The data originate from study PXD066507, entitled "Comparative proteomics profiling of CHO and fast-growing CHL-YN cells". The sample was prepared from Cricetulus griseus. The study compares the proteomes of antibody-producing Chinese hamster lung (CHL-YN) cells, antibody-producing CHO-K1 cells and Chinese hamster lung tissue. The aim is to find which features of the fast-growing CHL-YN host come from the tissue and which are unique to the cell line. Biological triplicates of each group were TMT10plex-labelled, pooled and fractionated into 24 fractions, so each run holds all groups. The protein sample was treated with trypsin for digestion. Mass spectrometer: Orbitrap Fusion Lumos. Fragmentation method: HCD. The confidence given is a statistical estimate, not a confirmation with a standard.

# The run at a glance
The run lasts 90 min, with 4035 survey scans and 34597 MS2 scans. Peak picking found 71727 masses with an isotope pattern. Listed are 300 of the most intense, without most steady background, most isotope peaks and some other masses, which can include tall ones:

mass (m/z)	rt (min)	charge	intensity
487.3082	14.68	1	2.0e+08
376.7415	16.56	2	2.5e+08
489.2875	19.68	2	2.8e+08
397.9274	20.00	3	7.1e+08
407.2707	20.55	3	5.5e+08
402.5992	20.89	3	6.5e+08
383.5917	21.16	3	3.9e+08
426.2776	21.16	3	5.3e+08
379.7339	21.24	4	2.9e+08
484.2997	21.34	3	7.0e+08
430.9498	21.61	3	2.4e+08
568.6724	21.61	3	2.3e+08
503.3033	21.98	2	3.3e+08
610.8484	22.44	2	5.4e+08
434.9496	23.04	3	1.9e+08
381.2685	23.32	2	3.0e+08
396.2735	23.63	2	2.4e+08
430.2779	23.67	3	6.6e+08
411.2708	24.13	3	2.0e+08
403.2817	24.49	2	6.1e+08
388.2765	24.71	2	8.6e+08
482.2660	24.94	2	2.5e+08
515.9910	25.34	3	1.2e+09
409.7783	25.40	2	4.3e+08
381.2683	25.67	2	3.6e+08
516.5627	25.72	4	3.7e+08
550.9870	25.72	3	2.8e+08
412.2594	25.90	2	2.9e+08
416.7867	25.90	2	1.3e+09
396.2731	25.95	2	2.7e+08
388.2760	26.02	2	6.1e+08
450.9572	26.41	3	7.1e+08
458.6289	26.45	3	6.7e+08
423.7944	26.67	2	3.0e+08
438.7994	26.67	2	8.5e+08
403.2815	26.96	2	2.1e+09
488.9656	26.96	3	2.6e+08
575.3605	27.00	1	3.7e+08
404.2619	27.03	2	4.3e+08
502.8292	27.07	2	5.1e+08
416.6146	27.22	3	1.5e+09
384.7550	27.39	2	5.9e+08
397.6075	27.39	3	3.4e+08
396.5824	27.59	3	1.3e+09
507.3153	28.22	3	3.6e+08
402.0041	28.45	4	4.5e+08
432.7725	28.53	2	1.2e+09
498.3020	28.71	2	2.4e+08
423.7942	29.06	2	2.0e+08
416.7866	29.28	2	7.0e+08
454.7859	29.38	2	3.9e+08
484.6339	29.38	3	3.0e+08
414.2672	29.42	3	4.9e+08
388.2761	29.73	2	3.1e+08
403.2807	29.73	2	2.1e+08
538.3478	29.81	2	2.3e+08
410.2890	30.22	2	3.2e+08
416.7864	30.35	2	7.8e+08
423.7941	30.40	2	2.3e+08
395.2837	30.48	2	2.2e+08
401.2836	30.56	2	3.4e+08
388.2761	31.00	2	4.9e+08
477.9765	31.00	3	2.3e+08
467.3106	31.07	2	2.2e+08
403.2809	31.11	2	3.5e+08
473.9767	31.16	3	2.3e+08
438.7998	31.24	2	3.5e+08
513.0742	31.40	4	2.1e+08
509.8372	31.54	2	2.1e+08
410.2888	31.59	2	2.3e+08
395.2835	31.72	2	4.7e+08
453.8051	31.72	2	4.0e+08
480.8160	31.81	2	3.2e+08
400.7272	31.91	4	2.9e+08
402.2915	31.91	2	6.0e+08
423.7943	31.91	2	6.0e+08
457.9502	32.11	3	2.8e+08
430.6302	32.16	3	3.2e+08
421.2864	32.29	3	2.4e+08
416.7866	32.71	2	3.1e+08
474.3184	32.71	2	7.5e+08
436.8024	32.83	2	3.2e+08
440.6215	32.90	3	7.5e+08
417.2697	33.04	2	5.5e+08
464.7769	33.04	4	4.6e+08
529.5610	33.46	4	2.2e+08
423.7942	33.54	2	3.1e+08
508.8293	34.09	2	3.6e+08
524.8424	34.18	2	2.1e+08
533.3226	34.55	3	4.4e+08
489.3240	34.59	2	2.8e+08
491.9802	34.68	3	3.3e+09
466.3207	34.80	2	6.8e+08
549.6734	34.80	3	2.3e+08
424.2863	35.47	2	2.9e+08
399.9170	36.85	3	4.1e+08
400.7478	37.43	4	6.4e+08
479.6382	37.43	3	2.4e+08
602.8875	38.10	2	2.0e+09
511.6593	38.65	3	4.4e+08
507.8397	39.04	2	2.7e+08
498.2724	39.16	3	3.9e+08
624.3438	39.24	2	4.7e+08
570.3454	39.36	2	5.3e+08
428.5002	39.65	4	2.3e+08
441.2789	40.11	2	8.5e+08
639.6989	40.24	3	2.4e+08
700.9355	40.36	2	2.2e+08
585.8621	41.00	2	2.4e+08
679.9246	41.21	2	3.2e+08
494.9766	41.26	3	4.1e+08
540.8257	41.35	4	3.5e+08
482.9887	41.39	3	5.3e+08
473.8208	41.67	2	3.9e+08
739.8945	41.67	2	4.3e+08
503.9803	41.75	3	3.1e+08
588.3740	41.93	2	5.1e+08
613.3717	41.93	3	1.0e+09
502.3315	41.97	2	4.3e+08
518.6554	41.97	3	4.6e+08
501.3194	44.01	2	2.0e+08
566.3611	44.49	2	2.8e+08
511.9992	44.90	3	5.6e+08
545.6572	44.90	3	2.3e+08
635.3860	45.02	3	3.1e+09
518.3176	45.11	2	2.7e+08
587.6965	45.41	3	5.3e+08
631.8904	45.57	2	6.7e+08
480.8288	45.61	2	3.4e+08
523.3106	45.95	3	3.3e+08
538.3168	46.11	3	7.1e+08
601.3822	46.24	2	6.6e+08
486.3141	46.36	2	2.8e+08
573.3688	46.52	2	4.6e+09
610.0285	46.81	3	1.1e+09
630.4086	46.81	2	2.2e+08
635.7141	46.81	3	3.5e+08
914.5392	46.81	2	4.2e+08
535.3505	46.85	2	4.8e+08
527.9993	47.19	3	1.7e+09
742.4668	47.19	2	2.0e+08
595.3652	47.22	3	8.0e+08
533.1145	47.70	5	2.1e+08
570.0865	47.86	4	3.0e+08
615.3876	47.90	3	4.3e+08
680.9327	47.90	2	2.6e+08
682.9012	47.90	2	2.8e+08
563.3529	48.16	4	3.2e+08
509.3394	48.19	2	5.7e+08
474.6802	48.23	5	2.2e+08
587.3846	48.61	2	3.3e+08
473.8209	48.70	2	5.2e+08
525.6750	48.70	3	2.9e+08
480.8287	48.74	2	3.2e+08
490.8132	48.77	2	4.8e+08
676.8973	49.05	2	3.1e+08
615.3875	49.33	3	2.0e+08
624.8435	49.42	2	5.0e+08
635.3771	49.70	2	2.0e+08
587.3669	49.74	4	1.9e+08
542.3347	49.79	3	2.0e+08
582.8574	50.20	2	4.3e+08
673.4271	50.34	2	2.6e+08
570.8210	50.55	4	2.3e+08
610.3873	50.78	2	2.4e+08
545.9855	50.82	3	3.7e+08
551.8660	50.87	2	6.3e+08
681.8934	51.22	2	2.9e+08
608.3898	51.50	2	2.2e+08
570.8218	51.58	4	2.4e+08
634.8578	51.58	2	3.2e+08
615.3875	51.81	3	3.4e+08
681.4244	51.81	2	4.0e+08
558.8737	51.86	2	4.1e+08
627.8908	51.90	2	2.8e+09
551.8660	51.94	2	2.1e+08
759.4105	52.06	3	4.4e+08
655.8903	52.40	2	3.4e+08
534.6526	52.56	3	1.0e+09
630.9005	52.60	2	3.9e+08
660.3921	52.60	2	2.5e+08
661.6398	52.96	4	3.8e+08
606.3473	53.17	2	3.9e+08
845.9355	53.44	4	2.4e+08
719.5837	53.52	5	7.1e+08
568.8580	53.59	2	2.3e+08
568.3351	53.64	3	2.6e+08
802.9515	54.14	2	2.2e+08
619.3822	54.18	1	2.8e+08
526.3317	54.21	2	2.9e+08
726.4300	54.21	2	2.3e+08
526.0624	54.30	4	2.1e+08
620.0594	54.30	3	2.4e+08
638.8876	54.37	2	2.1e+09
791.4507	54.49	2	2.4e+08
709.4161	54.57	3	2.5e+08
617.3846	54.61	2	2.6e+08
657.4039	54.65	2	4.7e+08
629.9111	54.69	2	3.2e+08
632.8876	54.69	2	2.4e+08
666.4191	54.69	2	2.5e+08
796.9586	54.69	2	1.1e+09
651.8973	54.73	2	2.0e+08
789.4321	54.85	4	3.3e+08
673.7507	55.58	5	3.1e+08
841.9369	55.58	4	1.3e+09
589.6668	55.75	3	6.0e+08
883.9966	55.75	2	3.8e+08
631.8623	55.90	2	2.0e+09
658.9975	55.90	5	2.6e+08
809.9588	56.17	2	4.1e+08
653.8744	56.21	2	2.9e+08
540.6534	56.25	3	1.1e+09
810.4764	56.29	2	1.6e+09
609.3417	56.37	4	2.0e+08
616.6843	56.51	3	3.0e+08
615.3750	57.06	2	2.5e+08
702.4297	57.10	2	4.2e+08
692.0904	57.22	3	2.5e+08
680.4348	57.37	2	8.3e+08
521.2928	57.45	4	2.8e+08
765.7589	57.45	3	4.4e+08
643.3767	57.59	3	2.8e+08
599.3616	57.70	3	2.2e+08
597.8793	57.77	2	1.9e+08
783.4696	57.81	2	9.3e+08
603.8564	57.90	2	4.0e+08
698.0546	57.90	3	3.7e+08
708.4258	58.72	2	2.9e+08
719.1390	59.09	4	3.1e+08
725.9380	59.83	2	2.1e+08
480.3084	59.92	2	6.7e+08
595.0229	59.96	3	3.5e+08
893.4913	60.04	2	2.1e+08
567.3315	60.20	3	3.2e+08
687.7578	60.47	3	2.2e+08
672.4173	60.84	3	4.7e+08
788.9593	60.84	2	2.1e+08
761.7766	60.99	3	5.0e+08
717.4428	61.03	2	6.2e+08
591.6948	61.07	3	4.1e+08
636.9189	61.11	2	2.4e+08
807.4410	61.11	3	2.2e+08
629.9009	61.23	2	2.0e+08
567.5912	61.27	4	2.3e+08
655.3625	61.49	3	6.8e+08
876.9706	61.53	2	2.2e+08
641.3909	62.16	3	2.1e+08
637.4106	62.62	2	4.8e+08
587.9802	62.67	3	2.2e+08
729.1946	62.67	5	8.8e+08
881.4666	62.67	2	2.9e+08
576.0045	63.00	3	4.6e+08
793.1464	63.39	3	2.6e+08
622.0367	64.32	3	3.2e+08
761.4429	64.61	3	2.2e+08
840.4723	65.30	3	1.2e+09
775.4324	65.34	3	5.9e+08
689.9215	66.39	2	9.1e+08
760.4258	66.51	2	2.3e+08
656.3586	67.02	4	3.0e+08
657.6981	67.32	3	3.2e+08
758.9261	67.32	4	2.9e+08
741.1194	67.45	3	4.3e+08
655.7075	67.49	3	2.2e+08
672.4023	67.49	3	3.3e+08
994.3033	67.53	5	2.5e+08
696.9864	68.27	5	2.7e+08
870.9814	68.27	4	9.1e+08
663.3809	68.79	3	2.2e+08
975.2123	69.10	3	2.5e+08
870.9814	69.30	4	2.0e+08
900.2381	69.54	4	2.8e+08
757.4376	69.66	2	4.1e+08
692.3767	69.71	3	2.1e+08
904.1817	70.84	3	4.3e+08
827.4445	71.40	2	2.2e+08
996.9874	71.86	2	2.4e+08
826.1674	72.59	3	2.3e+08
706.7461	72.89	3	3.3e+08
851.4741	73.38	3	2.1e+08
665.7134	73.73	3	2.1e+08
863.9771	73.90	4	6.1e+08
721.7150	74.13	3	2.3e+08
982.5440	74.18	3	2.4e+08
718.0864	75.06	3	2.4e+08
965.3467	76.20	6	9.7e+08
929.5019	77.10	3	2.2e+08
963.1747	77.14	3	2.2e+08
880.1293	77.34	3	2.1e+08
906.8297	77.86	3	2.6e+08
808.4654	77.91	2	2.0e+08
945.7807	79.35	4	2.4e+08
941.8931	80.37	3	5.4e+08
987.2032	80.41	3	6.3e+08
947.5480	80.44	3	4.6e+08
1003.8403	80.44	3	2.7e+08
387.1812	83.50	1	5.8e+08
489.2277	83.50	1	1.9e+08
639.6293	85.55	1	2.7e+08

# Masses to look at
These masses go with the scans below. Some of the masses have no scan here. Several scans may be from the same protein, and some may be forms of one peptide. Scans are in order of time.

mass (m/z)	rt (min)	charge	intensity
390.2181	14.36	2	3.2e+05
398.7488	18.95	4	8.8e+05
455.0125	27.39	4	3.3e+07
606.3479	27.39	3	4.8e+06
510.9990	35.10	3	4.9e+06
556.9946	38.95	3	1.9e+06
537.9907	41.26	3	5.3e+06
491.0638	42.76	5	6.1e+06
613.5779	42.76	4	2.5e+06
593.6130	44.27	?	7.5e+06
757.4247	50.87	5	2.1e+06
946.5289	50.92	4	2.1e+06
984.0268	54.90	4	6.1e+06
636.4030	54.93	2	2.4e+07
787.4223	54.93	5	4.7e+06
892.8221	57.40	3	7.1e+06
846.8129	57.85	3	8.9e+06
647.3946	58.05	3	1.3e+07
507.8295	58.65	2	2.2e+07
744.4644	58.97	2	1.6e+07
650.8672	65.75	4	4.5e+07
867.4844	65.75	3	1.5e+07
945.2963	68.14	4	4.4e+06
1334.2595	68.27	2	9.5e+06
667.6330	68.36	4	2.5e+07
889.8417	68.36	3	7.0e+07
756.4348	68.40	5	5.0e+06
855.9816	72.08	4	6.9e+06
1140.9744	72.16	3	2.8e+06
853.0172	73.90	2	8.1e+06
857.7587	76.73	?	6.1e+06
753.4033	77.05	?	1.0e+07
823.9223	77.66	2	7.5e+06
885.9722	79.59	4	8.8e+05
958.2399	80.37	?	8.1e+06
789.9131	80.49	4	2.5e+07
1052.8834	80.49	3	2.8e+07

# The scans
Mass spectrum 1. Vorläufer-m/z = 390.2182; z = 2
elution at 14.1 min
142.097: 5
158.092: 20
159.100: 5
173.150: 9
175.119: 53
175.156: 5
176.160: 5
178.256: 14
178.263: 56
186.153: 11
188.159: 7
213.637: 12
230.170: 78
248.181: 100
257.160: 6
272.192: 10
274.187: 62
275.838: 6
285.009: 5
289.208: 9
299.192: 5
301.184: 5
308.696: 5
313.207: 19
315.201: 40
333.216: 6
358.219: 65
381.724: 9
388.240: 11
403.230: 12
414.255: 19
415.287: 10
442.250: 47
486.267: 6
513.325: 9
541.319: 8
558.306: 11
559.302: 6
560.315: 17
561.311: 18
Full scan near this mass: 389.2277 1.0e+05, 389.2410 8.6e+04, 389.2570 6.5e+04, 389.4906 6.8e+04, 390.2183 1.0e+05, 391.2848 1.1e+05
Explained peaks: -
Peptide matches: unidentified

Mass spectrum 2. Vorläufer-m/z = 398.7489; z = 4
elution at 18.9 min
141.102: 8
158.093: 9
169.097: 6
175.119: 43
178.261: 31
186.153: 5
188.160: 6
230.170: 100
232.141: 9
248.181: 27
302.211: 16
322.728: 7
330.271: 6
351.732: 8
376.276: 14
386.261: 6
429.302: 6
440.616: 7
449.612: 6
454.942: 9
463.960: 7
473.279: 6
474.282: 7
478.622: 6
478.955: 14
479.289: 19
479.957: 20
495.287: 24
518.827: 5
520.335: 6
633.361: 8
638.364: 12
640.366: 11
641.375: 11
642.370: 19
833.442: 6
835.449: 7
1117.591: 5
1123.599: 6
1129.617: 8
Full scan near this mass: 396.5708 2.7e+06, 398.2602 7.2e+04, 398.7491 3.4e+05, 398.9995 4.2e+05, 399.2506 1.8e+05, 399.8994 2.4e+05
Explained peaks:
158.093,y1-NH3
175.119,y1
230.170,cleaved tag
302.211,y3²⁺
322.728,b2²⁺
449.612,b6³⁺
495.287,b5²⁺
Peptide matches:
1. [TMT6plex]-GK[TMT6plex]TEDK[TMT6plex]AR, 98%

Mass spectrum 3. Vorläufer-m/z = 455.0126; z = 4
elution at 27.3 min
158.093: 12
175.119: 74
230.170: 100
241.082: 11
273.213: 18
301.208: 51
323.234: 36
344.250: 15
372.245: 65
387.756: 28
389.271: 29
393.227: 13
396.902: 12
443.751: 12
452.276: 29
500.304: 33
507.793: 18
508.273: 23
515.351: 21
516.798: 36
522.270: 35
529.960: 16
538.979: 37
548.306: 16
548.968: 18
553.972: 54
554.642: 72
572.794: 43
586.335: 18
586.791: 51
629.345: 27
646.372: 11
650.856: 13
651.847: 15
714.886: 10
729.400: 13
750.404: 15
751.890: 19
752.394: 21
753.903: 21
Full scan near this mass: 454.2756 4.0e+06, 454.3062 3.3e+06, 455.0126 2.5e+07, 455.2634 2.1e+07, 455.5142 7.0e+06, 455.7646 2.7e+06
Explained peaks:
158.093,y1-NH3
175.119,y1
230.170,cleaved tag
273.213,a1
301.208,b1
323.234,y3²⁺
344.250,a2
372.245,b2
387.756,y4²⁺
393.227,b5²⁺
396.902,y7³⁺
452.276,y5²⁺
500.304,b3
507.793,y6-H2O²⁺
515.351,y2-NH3
516.798,y6²⁺
522.270,b7²⁺
548.306,b10³⁺
586.335,y7-NH3²⁺
586.791,b8²⁺
629.345,b4
650.856,y8-NH3²⁺
714.886,y9-NH3²⁺
750.404,y10-NH3²⁺
Peptide matches:
1. [TMT6plex]-AAQEREEELK[TMT6plex]R, 99%

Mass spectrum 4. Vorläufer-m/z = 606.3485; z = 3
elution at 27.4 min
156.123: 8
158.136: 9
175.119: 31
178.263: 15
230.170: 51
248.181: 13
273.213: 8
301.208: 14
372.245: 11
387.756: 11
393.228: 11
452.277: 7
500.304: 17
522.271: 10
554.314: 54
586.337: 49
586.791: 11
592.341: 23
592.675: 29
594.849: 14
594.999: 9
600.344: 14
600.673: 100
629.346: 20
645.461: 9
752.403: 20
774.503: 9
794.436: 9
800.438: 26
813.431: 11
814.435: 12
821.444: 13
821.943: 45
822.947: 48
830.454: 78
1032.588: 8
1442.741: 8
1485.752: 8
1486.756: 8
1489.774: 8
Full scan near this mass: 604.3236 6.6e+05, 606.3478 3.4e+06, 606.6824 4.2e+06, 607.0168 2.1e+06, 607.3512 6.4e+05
The same neutral mass as scan 3, at another charge and at about the same time. Shared peaks include that scan's b3, b4, b5²⁺, b7²⁺, b8²⁺, y1, y4²⁺ and y5²⁺.
Explained peaks:
175.119,y1
230.170,cleaved tag
273.213,a1
301.208,b1
372.245,b2
387.756,y4²⁺
393.228,b5²⁺
452.277,y5²⁺
500.304,b3
522.271,b7²⁺
586.337,y7-NH3²⁺
586.791,b8²⁺
594.849,y7²⁺
600.344,prec-H2O³⁺
600.673,prec-NH3³⁺
629.346,b4
645.461,y3
774.503,y4
1032.588,y6
Peptide matches:
1. [TMT6plex]-AAQEREEELK[TMT6plex]R, 99%

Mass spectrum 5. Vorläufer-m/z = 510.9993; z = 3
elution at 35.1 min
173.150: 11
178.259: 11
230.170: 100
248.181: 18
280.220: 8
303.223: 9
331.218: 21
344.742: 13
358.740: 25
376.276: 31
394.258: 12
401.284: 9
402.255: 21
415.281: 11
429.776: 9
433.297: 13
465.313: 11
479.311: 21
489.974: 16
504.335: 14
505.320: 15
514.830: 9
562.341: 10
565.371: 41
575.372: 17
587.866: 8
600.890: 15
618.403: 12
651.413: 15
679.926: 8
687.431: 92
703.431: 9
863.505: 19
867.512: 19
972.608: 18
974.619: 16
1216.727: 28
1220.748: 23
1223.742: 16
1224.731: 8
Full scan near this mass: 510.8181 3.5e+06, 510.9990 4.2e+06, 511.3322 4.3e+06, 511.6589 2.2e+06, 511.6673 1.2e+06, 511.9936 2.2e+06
Explained peaks:
230.170,cleaved tag
303.223,a1
331.218,b1
376.276,y1
402.255,b2
505.320,y2
565.371,y6²⁺
600.890,y7²⁺
618.403,y3
Peptide matches:
1. [TMT6plex]-TAPGK[TMT6plex]IEK[TMT6plex], 99%

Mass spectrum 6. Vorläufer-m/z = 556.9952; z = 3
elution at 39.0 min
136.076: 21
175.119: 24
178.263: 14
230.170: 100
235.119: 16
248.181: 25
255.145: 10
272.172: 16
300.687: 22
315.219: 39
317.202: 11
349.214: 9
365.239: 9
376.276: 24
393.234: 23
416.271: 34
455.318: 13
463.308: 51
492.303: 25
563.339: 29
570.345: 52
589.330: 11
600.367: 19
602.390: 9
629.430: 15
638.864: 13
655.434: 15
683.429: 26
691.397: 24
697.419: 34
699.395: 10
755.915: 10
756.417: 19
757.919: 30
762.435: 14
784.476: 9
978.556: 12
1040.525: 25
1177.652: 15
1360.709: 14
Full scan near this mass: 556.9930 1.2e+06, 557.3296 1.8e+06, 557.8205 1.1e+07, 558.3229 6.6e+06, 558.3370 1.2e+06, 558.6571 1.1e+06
Explained peaks:
230.170,cleaved tag
300.687,y3²⁺
317.202,b1
349.214,y4²⁺
376.276,y1
416.271,b2
463.308,y2
570.345,b4
600.367,y3
655.434,a5
683.429,b5
697.419,y4
784.476,b6
Peptide matches:
1. [TMT6plex]-SVPGITSTPHSK[TMT6plex], 99%
Probable second peptide in the scan: [TMT6plex]-YVAQAYDK[TMT6plex]PR, charge 3, m/z 556.99; its peaks: y1 175.119, y2 272.172, b2 492.303, b3 563.339, y3 629.430, b4 691.397, b5 762.435, y6 978.556, b7 1040.525, y8 1177.652

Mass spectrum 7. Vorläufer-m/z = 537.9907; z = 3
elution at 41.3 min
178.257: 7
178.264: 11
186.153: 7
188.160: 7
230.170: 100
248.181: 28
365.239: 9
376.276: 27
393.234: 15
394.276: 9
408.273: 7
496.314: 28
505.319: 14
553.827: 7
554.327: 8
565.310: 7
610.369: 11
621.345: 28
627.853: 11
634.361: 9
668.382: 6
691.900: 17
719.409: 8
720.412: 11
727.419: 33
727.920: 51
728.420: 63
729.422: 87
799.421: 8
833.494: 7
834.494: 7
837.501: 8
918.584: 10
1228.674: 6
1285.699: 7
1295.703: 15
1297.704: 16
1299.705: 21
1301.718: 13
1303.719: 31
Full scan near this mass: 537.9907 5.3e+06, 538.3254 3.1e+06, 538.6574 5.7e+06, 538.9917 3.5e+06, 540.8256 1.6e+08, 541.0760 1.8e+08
Explained peaks:
230.170,cleaved tag
365.239,a1
376.276,y1
393.234,b1
496.314,y4²⁺
505.319,y2
553.827,y5²⁺
554.327,b5²⁺
610.369,y6²⁺
621.345,b3
634.361,y3
Peptide matches:
1. [TMT6plex]-YLDK[TMT6plex]EEK[TMT6plex], 99%

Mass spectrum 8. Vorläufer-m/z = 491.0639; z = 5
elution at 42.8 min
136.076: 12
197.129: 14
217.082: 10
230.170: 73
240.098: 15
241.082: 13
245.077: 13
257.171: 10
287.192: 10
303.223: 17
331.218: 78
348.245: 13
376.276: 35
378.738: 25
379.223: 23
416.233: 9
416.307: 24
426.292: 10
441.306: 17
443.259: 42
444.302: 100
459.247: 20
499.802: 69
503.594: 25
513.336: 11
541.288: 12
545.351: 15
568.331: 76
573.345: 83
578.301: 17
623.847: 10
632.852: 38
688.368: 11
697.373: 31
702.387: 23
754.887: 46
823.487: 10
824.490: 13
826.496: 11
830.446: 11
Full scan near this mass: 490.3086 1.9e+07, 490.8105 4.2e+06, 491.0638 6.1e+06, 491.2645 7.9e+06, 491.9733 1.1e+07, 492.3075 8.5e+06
Explained peaks:
217.082,int ES
230.170,cleaved tag
245.077,int DE
303.223,a1
331.218,b1
376.276,y1
378.738,y4²⁺
379.223,y7³⁺
416.307,a2
426.292,b2-H2O
443.259,y5²⁺
444.302,b2
499.802,y6²⁺
503.594,y10³⁺
541.288,y11³⁺
545.351,a3
568.331,y7²⁺
573.345,b3
623.847,y8-H2O²⁺
632.852,y8²⁺
688.368,y9-H2O²⁺
697.373,y9²⁺
702.387,b4
754.887,y10²⁺
830.446,b5
Peptide matches:
1. [TMT6plex]-TIEEQLDEEHLESHRK[TMT6plex], 98%

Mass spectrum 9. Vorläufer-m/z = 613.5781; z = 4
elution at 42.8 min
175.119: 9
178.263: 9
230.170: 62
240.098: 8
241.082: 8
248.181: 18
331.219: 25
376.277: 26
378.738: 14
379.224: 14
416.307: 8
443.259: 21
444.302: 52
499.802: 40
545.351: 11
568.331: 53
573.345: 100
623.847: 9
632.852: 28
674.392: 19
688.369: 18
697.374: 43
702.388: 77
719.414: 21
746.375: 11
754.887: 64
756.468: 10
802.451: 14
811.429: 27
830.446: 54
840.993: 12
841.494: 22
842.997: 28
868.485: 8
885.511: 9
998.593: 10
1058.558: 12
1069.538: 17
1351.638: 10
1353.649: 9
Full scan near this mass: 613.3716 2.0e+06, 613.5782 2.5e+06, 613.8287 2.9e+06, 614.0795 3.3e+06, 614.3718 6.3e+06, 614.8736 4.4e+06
The same neutral mass as scan 8, at another charge and at about the same time. The peaks in common include that scan's y4²⁺, y5²⁺, y6²⁺, y7²⁺, y7³⁺, y8²⁺, y9²⁺ and y10²⁺.
Explained peaks:
230.170,cleaved tag
331.219,b1
376.277,y1
378.738,y4²⁺
379.224,y7³⁺
416.307,a2
443.259,y5²⁺
444.302,b2
499.802,y6²⁺
545.351,a3
568.331,y7²⁺
573.345,b3
623.847,y8-H2O²⁺
632.852,y8²⁺
674.392,a4
688.369,y9-H2O²⁺
697.374,y9²⁺
702.388,b4
746.375,y10-NH3²⁺
754.887,y10²⁺
756.468,y4
802.451,a5
811.429,y11²⁺
830.446,b5
868.485,y5-NH3
885.511,y5
998.593,y6
1058.558,b7
Peptide matches:
1. [TMT6plex]-TIEEQLDEEHLESHRK[TMT6plex], 99%

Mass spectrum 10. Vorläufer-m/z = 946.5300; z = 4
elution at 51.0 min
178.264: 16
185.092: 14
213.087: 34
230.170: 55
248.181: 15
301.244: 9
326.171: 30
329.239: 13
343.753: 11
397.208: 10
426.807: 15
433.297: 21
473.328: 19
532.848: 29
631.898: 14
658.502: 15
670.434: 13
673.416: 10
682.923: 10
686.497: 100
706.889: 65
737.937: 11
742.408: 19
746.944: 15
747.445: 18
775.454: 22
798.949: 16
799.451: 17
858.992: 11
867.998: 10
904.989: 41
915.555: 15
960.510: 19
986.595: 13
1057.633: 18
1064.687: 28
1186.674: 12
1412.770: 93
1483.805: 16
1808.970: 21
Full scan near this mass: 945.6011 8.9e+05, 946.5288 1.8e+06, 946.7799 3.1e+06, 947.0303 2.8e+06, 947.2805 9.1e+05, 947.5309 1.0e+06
Explained peaks:
185.092,int PS
213.087,int PD
230.170,cleaved tag
301.244,a1
326.171,int PDL
329.239,b1
343.753,b2²⁺
397.208,int PDLA
473.328,y2
532.848,b6²⁺
631.898,b8²⁺
658.502,a2
673.416,b9-H2O²⁺
686.497,b2
706.889,y11²⁺
737.937,b10-H2O²⁺
742.408,y12²⁺
746.944,b10²⁺
747.445,b10²⁺+i
775.454,b11²⁺
798.949,y13²⁺
799.451,y13²⁺+i
904.989,y15²⁺
915.555,y6
960.510,y16-NH3²⁺
986.595,y7
1057.633,y8
1064.687,b6
1186.674,y9
1412.770,y11
1483.805,y12
1808.970,y15
Peptide matches:
1. [TMT6plex]-VK[TMT6plex]PPPSPTTEGPSLQPDLAPEEAAGTQRPK[TMT6plex], 99%

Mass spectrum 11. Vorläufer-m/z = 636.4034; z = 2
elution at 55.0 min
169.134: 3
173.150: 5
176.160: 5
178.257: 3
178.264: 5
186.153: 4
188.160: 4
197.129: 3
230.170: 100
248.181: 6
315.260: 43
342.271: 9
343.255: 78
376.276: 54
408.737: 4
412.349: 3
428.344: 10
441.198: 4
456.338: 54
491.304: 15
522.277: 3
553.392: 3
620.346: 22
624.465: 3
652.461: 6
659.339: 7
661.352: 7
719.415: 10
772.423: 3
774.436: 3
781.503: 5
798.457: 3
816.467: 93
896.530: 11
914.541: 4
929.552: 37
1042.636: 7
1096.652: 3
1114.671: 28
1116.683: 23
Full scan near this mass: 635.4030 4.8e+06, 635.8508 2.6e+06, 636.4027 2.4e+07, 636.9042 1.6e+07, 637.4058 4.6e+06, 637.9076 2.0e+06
Explained peaks:
169.134,int PV-CO
197.129,int PV
230.170,cleaved tag
315.260,a1
343.255,b1
376.276,y1
408.737,y5²⁺
428.344,a2
441.198,int PVED
456.338,b2
491.304,y2
553.392,b3
620.346,y3
624.465,a4
652.461,b4
719.415,y4
781.503,b5
798.457,y5-H2O
816.467,y5
896.530,b6
929.552,y6
Peptide matches:
1. [TMT6plex]-ILPVEDK[TMT6plex], 99%

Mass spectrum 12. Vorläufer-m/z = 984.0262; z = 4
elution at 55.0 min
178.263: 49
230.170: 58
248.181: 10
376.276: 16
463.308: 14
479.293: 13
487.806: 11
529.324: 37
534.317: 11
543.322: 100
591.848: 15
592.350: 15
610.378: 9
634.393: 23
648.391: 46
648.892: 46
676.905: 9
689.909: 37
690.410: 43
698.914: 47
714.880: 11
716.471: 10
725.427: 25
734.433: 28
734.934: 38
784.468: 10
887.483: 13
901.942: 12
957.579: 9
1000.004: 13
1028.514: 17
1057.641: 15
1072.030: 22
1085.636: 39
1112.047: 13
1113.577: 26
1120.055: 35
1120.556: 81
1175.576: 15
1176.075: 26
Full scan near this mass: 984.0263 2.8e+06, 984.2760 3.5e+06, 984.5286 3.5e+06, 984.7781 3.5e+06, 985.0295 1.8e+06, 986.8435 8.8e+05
Explained peaks:
230.170,cleaved tag
376.276,y1
463.308,y2
479.293,b5²⁺
534.317,b6-H2O²⁺
543.322,b6²⁺
591.848,b7²⁺
592.350,b7²⁺+i
610.378,y3
648.391,b8²⁺
648.892,b8²⁺+i
689.909,b9-H2O²⁺
690.410,b9-H2O²⁺+i
698.914,b9²⁺
716.471,b2
725.427,b10-H2O²⁺
734.433,b10²⁺
734.934,b10²⁺+i
887.483,y6
957.579,b5
1057.641,a6
1085.636,b6
1113.577,y8
1120.055,y19²⁺
1120.556,y19²⁺+i
1175.576,y20-NH3²⁺
1176.075,y20-NH3²⁺+i
Peptide matches:
1. [TMT6plex]-EK[TMT6plex]GPSQPLTAVQPSGPVNMEASRPEGGYFSK[TMT6plex], 90%

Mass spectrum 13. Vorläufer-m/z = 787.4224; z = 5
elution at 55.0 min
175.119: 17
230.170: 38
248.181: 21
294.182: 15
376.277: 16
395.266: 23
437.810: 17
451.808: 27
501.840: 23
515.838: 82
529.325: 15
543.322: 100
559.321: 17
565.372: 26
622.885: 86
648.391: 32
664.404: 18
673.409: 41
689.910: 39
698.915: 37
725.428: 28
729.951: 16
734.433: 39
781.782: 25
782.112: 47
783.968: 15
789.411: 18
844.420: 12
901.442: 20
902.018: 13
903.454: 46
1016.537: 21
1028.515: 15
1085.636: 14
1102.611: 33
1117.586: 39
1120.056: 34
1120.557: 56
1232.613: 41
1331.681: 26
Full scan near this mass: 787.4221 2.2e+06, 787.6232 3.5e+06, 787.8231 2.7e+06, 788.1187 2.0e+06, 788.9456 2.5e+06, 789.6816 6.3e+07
Same neutral mass as scan 12, at another charge and at about the same time. Recurring here: scan 12's b6, b6²⁺, b8²⁺, b9²⁺, b10²⁺, y1 and y19²⁺.
Explained peaks:
230.170,cleaved tag
376.277,y1
543.322,b6²⁺
648.391,b8²⁺
689.910,b9-H2O²⁺
698.915,b9²⁺
725.428,b10-H2O²⁺
734.433,b10²⁺
783.968,b11²⁺
844.420,y13²⁺
901.442,y14²⁺
1085.636,b6
1120.056,y19²⁺
1120.557,y19²⁺+i
Peptide matches:
1. [TMT6plex]-EK[TMT6plex]GPSQPLTAVQPSGPVNMEASRPEGGYFSK[TMT6plex], 90%
Probable second peptide in the scan: [TMT6plex]-K[TMT6plex]TTLQVDTLNTELAAER, charge 3, m/z 787.79; its peaks: y1 175.119, y5 559.321, y7 789.411, y8 903.454, y9 1016.537, y10 1117.586, y11 1232.613, y12 1331.681

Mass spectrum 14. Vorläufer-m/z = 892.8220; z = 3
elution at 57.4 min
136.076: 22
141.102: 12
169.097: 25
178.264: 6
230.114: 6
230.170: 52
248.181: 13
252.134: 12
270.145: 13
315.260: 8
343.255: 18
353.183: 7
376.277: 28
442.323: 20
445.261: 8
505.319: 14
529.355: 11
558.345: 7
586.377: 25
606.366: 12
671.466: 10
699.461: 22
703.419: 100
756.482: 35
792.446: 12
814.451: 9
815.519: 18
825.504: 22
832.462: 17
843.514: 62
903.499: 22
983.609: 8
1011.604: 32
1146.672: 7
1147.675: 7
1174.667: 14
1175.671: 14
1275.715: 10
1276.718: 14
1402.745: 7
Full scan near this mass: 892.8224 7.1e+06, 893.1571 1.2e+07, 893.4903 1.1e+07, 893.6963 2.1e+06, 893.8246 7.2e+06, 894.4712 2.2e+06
Explained peaks:
136.076,Y immonium
141.102,int PA-CO
169.097,int PA
230.114,int TQ
230.170,cleaved tag
252.134,int TPA-H2O
270.145,int TPA
315.260,a1
343.255,b1
376.277,y1
442.323,b2
505.319,y2
529.355,b3
586.377,b4
606.366,y3
671.466,a5
699.461,b5
703.419,y4
756.482,b6
814.451,y5-H2O
815.519,a7
825.504,b7-H2O
832.462,y5
843.514,b7
903.499,y6
983.609,a9
1011.604,b9
1146.672,a10
1147.675,a10+i
1174.667,b10
1175.671,b10+i
1275.715,b11
1276.718,b11+i
Peptide matches:
1. [TMT6plex]-LVSGLGSPAYTPATTQAEPTEK[TMT6plex], 99%

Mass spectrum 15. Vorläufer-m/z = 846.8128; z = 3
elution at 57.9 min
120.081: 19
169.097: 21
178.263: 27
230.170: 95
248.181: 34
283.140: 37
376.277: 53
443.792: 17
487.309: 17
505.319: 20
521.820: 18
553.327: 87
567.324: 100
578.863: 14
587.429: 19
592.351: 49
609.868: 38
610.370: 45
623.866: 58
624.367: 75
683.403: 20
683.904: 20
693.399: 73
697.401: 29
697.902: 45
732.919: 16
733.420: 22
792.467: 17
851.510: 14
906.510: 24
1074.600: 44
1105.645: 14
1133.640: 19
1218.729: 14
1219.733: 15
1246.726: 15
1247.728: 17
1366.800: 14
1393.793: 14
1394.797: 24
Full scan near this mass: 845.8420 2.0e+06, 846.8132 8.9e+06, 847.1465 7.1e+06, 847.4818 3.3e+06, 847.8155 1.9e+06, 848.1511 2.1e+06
Explained peaks:
120.081,F immonium
169.097,int AP
230.170,cleaved tag
283.140,int PAN
376.277,y1
443.792,b4²⁺
487.309,b5²⁺
505.319,y2
567.324,b6²⁺
587.429,b1
592.351,y3
623.866,b7²⁺
624.367,b7²⁺+i
693.399,y4
697.401,b8²⁺
697.902,b8²⁺+i
732.919,b9²⁺
733.420,b9²⁺+i
792.467,y5
906.510,y6
1074.600,y8
1105.645,a6
1133.640,b6
1218.729,a7
1219.733,a7+i
1246.726,b7
1247.728,b7+i
1393.793,b8
Peptide matches:
1. [TMT6plex]-K[TMT6plex]LGESC[Carbamidomethyl]LFAPANVTSEK[TMT6plex], 99%

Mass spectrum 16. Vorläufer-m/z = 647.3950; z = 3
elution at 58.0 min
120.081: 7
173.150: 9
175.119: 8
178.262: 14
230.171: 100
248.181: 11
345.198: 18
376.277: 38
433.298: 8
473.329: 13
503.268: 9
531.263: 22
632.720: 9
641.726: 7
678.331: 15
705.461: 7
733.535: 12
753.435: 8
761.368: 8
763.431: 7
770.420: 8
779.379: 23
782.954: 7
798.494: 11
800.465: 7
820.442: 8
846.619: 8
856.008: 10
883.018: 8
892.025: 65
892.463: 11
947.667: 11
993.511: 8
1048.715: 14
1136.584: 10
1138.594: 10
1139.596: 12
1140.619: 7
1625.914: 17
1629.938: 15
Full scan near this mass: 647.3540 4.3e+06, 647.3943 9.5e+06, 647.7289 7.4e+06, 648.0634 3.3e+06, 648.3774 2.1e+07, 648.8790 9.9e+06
Explained peaks:
120.081,F immonium
230.171,cleaved tag
345.198,b1
376.277,y1
503.268,a3
531.263,b3
641.726,prec-NH3³⁺
678.331,b4
705.461,y8²⁺
733.535,y2
761.368,b5-H2O
779.379,b5
782.954,b10²⁺
798.494,y10²⁺
846.619,y3
892.463,b6
947.667,y4
993.511,b7
1048.715,y5
Peptide matches:
1. [TMT6plex]-DGEFTLTTLK[TMT6plex]K[TMT6plex], 99%

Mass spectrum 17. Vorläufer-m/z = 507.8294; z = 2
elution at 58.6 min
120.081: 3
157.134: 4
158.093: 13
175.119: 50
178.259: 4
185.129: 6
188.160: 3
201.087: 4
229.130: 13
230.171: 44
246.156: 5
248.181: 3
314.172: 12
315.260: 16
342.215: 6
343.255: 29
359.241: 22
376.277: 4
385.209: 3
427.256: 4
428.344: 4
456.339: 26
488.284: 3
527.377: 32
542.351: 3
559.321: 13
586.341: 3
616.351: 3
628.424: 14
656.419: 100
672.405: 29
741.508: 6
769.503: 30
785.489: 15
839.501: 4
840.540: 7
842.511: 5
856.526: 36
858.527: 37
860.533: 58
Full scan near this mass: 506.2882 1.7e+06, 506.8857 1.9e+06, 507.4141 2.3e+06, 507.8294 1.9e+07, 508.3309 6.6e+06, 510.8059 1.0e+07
Explained peaks:
157.134,int IA-CO
158.093,y1-NH3
175.119,y1
185.129,int IA
201.087,int AE
229.130,y2-NH3
230.171,cleaved tag
246.156,y2
314.172,int IAE
315.260,a1
342.215,y3-NH3
343.255,b1
359.241,y3
385.209,int AELA
427.256,int IAEL
428.344,a2
456.339,b2
488.284,y4
527.377,b3
559.321,y5
628.424,a4
656.419,b4
672.405,y6
741.508,a5
769.503,b5
840.540,b6
Peptide matches:
1. [TMT6plex]-LIAELAR, 90%
2. [TMT6plex]-LLAELAR, 5%

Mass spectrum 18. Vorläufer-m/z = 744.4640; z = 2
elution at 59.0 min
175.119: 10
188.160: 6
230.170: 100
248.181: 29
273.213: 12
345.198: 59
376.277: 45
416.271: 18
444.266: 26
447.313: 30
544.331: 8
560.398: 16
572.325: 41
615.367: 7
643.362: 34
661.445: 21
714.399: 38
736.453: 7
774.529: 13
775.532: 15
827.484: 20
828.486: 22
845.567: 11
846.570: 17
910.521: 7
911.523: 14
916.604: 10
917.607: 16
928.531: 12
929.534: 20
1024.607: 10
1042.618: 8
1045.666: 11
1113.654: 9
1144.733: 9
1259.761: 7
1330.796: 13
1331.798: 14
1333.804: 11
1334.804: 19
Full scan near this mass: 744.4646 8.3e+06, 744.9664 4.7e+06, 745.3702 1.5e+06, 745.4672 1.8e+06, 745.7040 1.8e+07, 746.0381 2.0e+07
Explained peaks:
230.170,cleaved tag
345.198,b1
376.277,y1
416.271,a2
444.266,b2
447.313,y2
544.331,a3
560.398,y3
572.325,b3
615.367,a4
643.362,b4
661.445,y4
714.399,b5
774.529,y5
827.484,b6
845.567,y6
910.521,b7-H2O
916.604,y7
928.531,b7
Peptide matches:
1. [TMT6plex]-DVQAALTLAK[TMT6plex], 99%

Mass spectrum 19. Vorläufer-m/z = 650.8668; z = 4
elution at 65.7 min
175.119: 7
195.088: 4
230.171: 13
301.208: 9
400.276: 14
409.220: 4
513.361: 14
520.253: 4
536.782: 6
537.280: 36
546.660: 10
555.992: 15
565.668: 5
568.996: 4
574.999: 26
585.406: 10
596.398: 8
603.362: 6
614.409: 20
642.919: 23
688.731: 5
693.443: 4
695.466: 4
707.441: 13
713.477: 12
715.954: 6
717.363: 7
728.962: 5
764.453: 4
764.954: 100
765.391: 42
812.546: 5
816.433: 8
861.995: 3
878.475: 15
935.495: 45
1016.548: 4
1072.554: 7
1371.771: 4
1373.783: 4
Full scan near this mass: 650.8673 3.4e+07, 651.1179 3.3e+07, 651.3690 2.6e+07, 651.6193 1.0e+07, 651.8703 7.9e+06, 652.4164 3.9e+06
Explained peaks:
175.119,y1
195.088,int HG
230.171,cleaved tag
301.208,b1
400.276,b2
409.220,y3
513.361,b3
520.253,y4-NH3
536.782,y9²⁺
537.280,y4
555.992,b11³⁺
574.999,b12³⁺
585.406,b7²⁺
596.398,b4-H2O
614.409,b4
642.919,b8²⁺
688.731,b15³⁺
695.466,b5-H2O
707.441,b9²⁺
713.477,b5
717.363,int K[TMT6plex]DED
764.954,b10²⁺
765.391,y6
812.546,b6
861.995,b12²⁺
878.475,y7
935.495,y8
1072.554,y9
Peptide matches:
1. [TMT6plex]-AVLTVVK[TMT6plex]DEDHGILDQFSR, 99%

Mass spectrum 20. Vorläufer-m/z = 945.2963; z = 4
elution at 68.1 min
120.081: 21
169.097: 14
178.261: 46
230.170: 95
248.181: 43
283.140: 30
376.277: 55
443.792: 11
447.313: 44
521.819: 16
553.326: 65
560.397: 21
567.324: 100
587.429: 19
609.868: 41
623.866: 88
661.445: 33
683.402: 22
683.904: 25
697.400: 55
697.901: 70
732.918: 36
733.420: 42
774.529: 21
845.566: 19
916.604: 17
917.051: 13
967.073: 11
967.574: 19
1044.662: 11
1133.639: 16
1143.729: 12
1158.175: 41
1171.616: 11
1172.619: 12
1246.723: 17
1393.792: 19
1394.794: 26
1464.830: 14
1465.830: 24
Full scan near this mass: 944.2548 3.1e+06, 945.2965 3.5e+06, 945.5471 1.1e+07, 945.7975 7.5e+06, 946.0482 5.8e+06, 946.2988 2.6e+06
Compared with scan 15, this peptide measures about 1239.74 Da heavier. Recurring here: scan 15's b6, b6²⁺, b7, b7²⁺, b8, b8²⁺, b9²⁺ and y1.
Explained peaks:
120.081,F immonium
169.097,int AP
230.170,cleaved tag
283.140,int PAN
376.277,y1
443.792,b4²⁺
447.313,y2
560.397,y3
567.324,b6²⁺
587.429,b1
623.866,b7²⁺
661.445,y4
697.400,b8²⁺
697.901,b8²⁺+i
732.918,b9²⁺
733.420,b9²⁺+i
774.529,y5
845.566,y6
916.604,y7
967.073,y14²⁺
967.574,y14²⁺+i
1044.662,y8
1133.639,b6
1143.729,y9
1246.723,b7
1393.792,b8
1394.794,b8+i
1464.830,b9
1465.830,b9+i
Peptide matches:
1. [TMT6plex]-K[TMT6plex]LGESC[Carbamidomethyl]LFAPANVTSEK[TMT6plex]DVQAALTLAK[TMT6plex], 99%

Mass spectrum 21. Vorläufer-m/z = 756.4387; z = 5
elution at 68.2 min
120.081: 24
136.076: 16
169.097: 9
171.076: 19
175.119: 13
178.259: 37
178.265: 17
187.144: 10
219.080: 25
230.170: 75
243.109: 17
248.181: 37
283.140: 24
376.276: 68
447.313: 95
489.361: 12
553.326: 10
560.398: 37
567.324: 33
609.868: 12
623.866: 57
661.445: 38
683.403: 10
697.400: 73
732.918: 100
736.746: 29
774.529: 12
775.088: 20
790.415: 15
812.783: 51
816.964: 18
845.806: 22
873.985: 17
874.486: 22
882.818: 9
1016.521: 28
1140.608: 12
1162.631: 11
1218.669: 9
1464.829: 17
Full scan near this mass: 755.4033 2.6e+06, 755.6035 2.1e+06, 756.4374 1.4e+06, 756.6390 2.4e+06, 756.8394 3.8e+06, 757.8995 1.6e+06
Same neutral mass as scan 20, at another charge and at about the same time. Shared peaks include scan 20's b8²⁺, b9, b9²⁺, y1, y2, y3, y4 and y5.
Explained peaks:
120.081,F immonium
169.097,int AP
230.170,cleaved tag
283.140,int PAN
376.276,y1
447.313,y2
560.398,y3
567.324,b6²⁺
623.866,b7²⁺
661.445,y4
697.400,b8²⁺
732.918,b9²⁺
774.529,y5
816.964,b11²⁺
873.985,b12²⁺
874.486,b12²⁺+i
1464.829,b9
Peptide matches:
1. [TMT6plex]-K[TMT6plex]LGESC[Carbamidomethyl]LFAPANVTSEK[TMT6plex]DVQAALTLAK[TMT6plex], 90%

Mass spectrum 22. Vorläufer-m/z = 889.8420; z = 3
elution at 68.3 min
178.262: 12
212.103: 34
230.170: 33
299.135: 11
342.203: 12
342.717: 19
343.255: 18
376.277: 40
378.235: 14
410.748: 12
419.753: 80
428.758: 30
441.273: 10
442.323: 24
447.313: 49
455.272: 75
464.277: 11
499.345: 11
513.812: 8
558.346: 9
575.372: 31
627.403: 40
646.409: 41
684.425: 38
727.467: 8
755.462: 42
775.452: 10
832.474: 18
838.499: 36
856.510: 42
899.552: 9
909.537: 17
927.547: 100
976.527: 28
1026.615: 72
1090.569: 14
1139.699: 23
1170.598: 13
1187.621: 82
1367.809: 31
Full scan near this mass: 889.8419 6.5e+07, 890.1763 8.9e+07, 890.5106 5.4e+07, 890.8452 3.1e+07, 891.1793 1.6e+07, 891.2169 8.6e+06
Explained peaks:
212.103,int PN
230.170,cleaved tag
299.135,int PNS
342.203,int LLD
343.255,b1
376.277,y1
441.273,int VLLD
442.323,b2
447.313,y2
499.345,b3
558.346,y3-NH3
575.372,y3
627.403,b4
646.409,y4
684.425,b5
727.467,a6
755.462,b6
775.452,y5
832.474,y6
838.499,b7-H2O
856.510,b7
899.552,a8
909.537,b8-H2O
927.547,b8
976.527,y8
1026.615,b9
1090.569,y9
1139.699,b10
1170.598,y10-NH3
1187.621,y10
1367.809,b12
Peptide matches:
1. [TMT6plex]-LVGQGATAVLLDLPNSGGEAQAK[TMT6plex], 99%

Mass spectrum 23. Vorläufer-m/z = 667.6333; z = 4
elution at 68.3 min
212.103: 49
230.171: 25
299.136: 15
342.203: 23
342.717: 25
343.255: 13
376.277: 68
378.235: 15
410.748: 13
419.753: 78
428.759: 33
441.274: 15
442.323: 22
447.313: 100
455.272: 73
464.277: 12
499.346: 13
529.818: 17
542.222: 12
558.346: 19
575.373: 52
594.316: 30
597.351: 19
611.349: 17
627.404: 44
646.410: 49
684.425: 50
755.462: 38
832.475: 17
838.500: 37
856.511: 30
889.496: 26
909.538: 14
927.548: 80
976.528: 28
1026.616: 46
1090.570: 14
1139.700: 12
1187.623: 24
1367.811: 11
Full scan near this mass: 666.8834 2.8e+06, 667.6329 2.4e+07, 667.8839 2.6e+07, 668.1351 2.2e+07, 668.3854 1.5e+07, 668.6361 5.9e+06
Same neutral mass as scan 22, in a different charge state and at about the same time. The peaks in common include that scan's y1, y2, y3, y4, y6, y8, y9 and y10.
Explained peaks:
212.103,int PN
230.171,cleaved tag
299.136,int PNS
342.203,int LLD
343.255,b1
376.277,y1
441.274,int VLLD
442.323,b2
447.313,y2
499.346,b3
542.222,int PNSGGE
558.346,y3-NH3
575.373,y3
594.316,y10²⁺
627.404,b4
646.410,y4
684.425,b5
755.462,b6
832.475,y6
838.500,b7-H2O
856.511,b7
889.496,y7
909.538,b8-H2O
927.548,b8
976.528,y8
1026.616,b9
1090.570,y9
1139.700,b10
1187.623,y10
1367.811,b12
Peptide matches:
1. [TMT6plex]-LVGQGATAVLLDLPNSGGEAQAK[TMT6plex], 99%

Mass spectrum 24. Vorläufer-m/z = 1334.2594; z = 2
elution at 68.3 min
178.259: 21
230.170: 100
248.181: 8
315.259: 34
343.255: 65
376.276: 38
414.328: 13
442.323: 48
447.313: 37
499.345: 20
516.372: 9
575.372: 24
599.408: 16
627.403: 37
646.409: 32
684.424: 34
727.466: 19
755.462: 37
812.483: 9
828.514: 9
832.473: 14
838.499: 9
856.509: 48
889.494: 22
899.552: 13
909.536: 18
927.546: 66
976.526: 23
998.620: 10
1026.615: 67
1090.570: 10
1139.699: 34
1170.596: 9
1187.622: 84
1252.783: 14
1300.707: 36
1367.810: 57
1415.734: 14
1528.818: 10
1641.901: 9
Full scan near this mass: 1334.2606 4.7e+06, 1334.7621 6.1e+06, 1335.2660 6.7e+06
The same neutral mass as scan 22, at another charge and at about the same time. Shared peaks include that scan's y1, y2, y3, y4, y6, y8, y9 and y10.
Explained peaks:
230.170,cleaved tag
315.259,a1
343.255,b1
376.276,y1
414.328,a2
442.323,b2
447.313,y2
499.345,b3
575.372,y3
599.408,a4
627.403,b4
646.409,y4
684.424,b5
727.466,a6
755.462,b6
828.514,a7
832.473,y6
838.499,b7-H2O
856.509,b7
889.494,y7
899.552,a8
909.536,b8-H2O
927.546,b8
976.526,y8
998.620,a9
1026.615,b9
1090.570,y9
1139.699,b10
1170.596,y10-NH3
1187.622,y10
1252.783,b11
1300.707,y11
1367.810,b12
1415.734,y12
1528.818,y13
1641.901,y14
Peptide matches:
1. [TMT6plex]-LVGQGATAVLLDLPNSGGEAQAK[TMT6plex], 99%

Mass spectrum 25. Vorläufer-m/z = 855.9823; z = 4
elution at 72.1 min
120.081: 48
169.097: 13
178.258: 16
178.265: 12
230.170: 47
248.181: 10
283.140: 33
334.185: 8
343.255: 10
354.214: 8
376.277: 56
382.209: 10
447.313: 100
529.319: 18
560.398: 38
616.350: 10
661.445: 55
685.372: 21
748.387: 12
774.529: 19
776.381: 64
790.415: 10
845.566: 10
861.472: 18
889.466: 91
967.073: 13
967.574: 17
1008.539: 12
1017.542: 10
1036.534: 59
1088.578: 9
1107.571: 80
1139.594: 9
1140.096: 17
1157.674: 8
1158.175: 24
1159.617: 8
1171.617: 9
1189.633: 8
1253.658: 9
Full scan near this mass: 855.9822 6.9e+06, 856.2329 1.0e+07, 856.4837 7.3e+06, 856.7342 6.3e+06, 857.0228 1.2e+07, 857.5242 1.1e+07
Against scan 20, the neutral mass is about 357.26 Da lighter. The peaks in common include that scan's y1, y2, y3, y4, y5, y6 and y14²⁺. Shifted by that mass: scan 20's b6 to 776.381 (b5 here), b7 to 889.466 (b6 here), b8 to 1036.534 (b7 here), b9 to 1107.571 (b8 here).
Explained peaks:
120.081,F immonium
169.097,int AP
230.170,cleaved tag
283.140,int PAN
343.255,b1
376.277,y1
382.209,int PANV
447.313,y2
529.319,b3
560.398,y3
616.350,b4
661.445,y4
748.387,a5
774.529,y5
776.381,b5
845.566,y6
861.472,a6
889.466,b6
967.073,y14²⁺
967.574,y14²⁺+i
1008.539,a7
1036.534,b7
1107.571,b8
1139.594,b17²⁺
1140.096,b17²⁺+i
1157.674,y18²⁺
Peptide matches:
1. [TMT6plex]-LGESC[Carbamidomethyl]LFAPANVTSEK[TMT6plex]DVQAALTLAK[TMT6plex], 99%

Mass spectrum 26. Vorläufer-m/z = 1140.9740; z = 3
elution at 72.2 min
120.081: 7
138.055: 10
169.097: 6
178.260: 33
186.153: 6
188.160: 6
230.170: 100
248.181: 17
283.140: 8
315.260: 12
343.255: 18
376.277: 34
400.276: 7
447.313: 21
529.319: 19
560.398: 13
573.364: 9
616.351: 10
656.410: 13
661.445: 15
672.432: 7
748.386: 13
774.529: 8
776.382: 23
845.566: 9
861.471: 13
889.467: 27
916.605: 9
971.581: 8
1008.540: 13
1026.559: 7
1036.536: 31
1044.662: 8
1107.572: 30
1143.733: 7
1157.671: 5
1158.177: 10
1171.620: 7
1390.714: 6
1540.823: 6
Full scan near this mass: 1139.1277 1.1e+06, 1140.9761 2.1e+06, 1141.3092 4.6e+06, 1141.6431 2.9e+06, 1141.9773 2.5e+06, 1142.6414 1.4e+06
Same neutral mass as scan 25, at another charge and at about the same time. Recurring here: that scan's b8, y1, y2, y3, y4, y5, y6 and y18²⁺.
Explained peaks:
120.081,F immonium
169.097,int AP
230.170,cleaved tag
283.140,int PAN
315.260,a1
343.255,b1
376.277,y1
400.276,b2
447.313,y2
529.319,b3
560.398,y3
616.351,b4
661.445,y4
748.386,a5
774.529,y5
776.382,b5
845.566,y6
861.471,a6
889.467,b6
916.605,y7
1008.540,a7
1036.536,b7
1044.662,y8
1107.572,b8
1143.733,y9
1157.671,y18²⁺
1158.177,y18²⁺+i
Peptide matches:
1. [TMT6plex]-LGESC[Carbamidomethyl]LFAPANVTSEK[TMT6plex]DVQAALTLAK[TMT6plex], 99%

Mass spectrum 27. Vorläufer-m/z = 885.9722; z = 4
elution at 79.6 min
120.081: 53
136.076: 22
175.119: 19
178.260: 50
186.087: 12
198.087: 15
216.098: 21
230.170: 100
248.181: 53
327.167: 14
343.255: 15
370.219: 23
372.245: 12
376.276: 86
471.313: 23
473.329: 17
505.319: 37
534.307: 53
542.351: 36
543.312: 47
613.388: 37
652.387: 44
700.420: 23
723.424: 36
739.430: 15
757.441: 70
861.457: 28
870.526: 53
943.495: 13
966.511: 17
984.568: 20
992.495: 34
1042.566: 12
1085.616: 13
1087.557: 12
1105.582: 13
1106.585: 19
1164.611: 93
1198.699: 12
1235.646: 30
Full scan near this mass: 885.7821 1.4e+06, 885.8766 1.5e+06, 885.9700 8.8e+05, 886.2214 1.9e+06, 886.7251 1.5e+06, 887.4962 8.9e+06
Explained peaks:
120.081,F immonium
186.087,int GQ
198.087,int NT-H2O
216.098,int NT
230.170,cleaved tag
372.245,b2
376.276,y1
471.313,b3
505.319,y2
542.351,b4
613.388,b5
652.387,y3
700.420,b6
723.424,y4
739.430,b7-H2O
757.441,b7
870.526,b8
966.511,y6
984.568,b9
1085.616,b10
1164.611,y8
1198.699,b11
1235.646,y9
Peptide matches:
1. [TMT6plex]-AAVAASGLNTLLEGDGQFTFLAPTNEAFEK[TMT6plex], 99%

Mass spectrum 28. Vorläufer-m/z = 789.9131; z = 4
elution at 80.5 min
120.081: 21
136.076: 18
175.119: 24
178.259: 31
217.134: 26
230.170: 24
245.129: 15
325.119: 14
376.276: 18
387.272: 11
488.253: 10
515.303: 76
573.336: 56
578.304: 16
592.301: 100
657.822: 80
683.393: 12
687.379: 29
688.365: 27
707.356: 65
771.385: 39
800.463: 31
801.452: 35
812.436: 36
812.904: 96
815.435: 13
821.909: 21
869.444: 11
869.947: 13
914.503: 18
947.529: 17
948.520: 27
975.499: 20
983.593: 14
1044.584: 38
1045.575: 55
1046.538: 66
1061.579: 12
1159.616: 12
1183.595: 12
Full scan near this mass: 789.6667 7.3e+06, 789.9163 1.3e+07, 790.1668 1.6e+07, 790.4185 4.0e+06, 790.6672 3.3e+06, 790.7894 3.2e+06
Explained peaks:
120.081,F immonium
136.076,Y immonium
175.119,y1
217.134,int PF-CO
230.170,cleaved tag
245.129,int PF
387.272,y3
515.303,b3
573.336,y5
592.301,b9²⁺
657.822,b10²⁺
683.393,b5
688.365,y6
707.356,b11²⁺
771.385,b12²⁺
801.452,y7
812.436,b6
812.904,b13-H2O²⁺
821.909,b13²⁺
869.444,b14-H2O²⁺
869.947,b14-H2O²⁺+i
948.520,y8
975.499,b7
1045.575,y9
1046.538,b8
1159.616,y10
1183.595,b9
Peptide matches:
1. [TMT6plex]-LGDPAEYAHMVQTIIENPFLN[Deamidated]GEVIR, 60%
2. [TMT6plex]-LGDPAEYAHMVQTIIEN[Deamidated]PFLNGEVIR, 35%

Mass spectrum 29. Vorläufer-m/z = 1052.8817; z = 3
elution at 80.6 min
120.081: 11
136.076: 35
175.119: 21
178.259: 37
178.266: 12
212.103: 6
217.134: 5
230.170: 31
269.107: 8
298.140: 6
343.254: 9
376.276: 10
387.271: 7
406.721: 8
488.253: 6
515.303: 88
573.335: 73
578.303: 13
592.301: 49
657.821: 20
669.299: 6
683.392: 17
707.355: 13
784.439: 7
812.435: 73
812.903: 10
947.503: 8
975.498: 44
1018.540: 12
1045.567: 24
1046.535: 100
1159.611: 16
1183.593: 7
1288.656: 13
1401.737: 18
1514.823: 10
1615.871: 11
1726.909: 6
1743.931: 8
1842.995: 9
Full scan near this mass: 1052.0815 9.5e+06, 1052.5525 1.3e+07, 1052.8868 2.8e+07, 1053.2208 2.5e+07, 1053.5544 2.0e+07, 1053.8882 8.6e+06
Explained peaks:
120.081,F immonium
136.076,Y immonium
175.119,y1
212.103,int NP
230.170,cleaved tag
269.107,int HM
298.140,int PAE
343.254,b1
387.271,y3
515.303,b3
573.335,y5
592.301,b9²⁺
657.821,b10²⁺
669.299,int PAEYAH
683.392,b5
707.355,b11²⁺
784.439,a6
812.435,b6
812.903,b13-H2O²⁺
947.503,a7
975.498,b7
1018.540,a8
1045.567,y9
1046.535,b8
1159.611,y10
1183.593,b9
1288.656,y11
1401.737,y12
1514.823,y13
1615.871,y14
1726.909,y15-NH3
1743.931,y15
1842.995,y16
Peptide matches:
1. [TMT6plex]-LGDPAEYAHMVQTIIENPFLN[Deamidated]GEVIR, 98%

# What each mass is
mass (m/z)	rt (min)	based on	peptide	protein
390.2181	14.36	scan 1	no label	-
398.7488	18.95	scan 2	[TMT6plex]-GK[TMT6plex]TEDK[TMT6plex]AR	Mrps34
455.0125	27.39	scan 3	[TMT6plex]-AAQEREEELK[TMT6plex]R	Palm2akap2
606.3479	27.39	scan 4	[TMT6plex]-AAQEREEELK[TMT6plex]R	Palm2akap2
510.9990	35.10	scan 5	[TMT6plex]-TAPGK[TMT6plex]IEK[TMT6plex]	Palm2akap2
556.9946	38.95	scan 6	[TMT6plex]-SVPGITSTPHSK[TMT6plex]	Palm2akap2
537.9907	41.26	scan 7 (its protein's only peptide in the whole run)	[TMT6plex]-YLDK[TMT6plex]EEK[TMT6plex]	SPTLC1 (rests on one peptide)
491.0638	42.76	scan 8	[TMT6plex]-TIEEQLDEEHLESHRK[TMT6plex]	Palm2akap2
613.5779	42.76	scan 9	[TMT6plex]-TIEEQLDEEHLESHRK[TMT6plex]	Palm2akap2
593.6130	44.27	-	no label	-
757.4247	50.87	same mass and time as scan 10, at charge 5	[TMT6plex]-VK[TMT6plex]PPPSPTTEGPSLQPDLAPEEAAGTQRPK[TMT6plex]	Palm2akap2
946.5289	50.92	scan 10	[TMT6plex]-VK[TMT6plex]PPPSPTTEGPSLQPDLAPEEAAGTQRPK[TMT6plex]	Palm2akap2
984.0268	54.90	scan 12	[TMT6plex]-EK[TMT6plex]GPSQPLTAVQPSGPVNMEASRPEGGYFSK[TMT6plex]	Palm2akap2
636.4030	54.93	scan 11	[TMT6plex]-ILPVEDK[TMT6plex]	Palm2akap2
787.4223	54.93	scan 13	[TMT6plex]-EK[TMT6plex]GPSQPLTAVQPSGPVNMEASRPEGGYFSK[TMT6plex]	Palm2akap2
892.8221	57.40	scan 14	[TMT6plex]-LVSGLGSPAYTPATTQAEPTEK[TMT6plex]	Palm2akap2
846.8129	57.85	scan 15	[TMT6plex]-K[TMT6plex]LGESC[Carbamidomethyl]LFAPANVTSEK[TMT6plex]	Hsd17b10
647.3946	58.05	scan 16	[TMT6plex]-DGEFTLTTLK[TMT6plex]K[TMT6plex]	Palm2akap2
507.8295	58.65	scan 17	[TMT6plex]-LIAELAR	Mrps34
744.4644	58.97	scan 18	[TMT6plex]-DVQAALTLAK[TMT6plex]	Hsd17b10
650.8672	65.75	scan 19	[TMT6plex]-AVLTVVK[TMT6plex]DEDHGILDQFSR	Palm2akap2
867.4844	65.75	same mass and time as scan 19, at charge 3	[TMT6plex]-AVLTVVK[TMT6plex]DEDHGILDQFSR	Palm2akap2
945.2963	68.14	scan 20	[TMT6plex]-K[TMT6plex]LGESC[Carbamidomethyl]LFAPANVTSEK[TMT6plex]DVQAALTLAK[TMT6plex]	Hsd17b10
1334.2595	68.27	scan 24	[TMT6plex]-LVGQGATAVLLDLPNSGGEAQAK[TMT6plex]	Hsd17b10
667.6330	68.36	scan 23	[TMT6plex]-LVGQGATAVLLDLPNSGGEAQAK[TMT6plex]	Hsd17b10
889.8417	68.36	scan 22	[TMT6plex]-LVGQGATAVLLDLPNSGGEAQAK[TMT6plex]	Hsd17b10
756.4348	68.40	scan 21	[TMT6plex]-K[TMT6plex]LGESC[Carbamidomethyl]LFAPANVTSEK[TMT6plex]DVQAALTLAK[TMT6plex]	Hsd17b10
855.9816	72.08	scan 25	[TMT6plex]-LGESC[Carbamidomethyl]LFAPANVTSEK[TMT6plex]DVQAALTLAK[TMT6plex]	Hsd17b10
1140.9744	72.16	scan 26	[TMT6plex]-LGESC[Carbamidomethyl]LFAPANVTSEK[TMT6plex]DVQAALTLAK[TMT6plex]	Hsd17b10
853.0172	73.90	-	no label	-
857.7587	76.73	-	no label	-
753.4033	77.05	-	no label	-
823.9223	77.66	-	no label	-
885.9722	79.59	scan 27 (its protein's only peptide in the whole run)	[TMT6plex]-AAVAASGLNTLLEGDGQFTFLAPTNEAFEK[TMT6plex]	Tgfbi (rests on one peptide)
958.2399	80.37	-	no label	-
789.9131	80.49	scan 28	[TMT6plex]-LGDPAEYAHMVQTIIENPFLN[Deamidated]GEVIR (site uncertain)	Hsd17b10
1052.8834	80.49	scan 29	[TMT6plex]-LGDPAEYAHMVQTIIENPFLN[Deamidated]GEVIR	Hsd17b10

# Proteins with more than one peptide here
- Scans 2 and 17: 2 peptides of 28S ribosomal protein S34, mitochondrial (Mrps34, G3HBN7). These scans cover residues 10-16 and 122-129 of its 218 residues.
- Scans 3, 4, 5, 6, 8, 9, 10, 11, 12, 13, 14, 16 and 19: 10 peptides of A-kinase anchor protein 2 isoform X6 (Palm2akap2, A0A9J7FIZ3). These scans cover residues 440-451, 514-535, 595-605, 679-694, 882-900, 1082-1088, 1092-1122, 1167-1177 and 1205-1242 of its 1299 residues.
- Scans 15, 18, 20, 21, 22, 23, 24, 25, 26, 28 and 29: 6 peptides of 3-hydroxyacyl-CoA dehydrogenase type-2 (Hsd17b10, G3H7U0). These scans cover residues 30-79 and 227-252 of its 261 residues.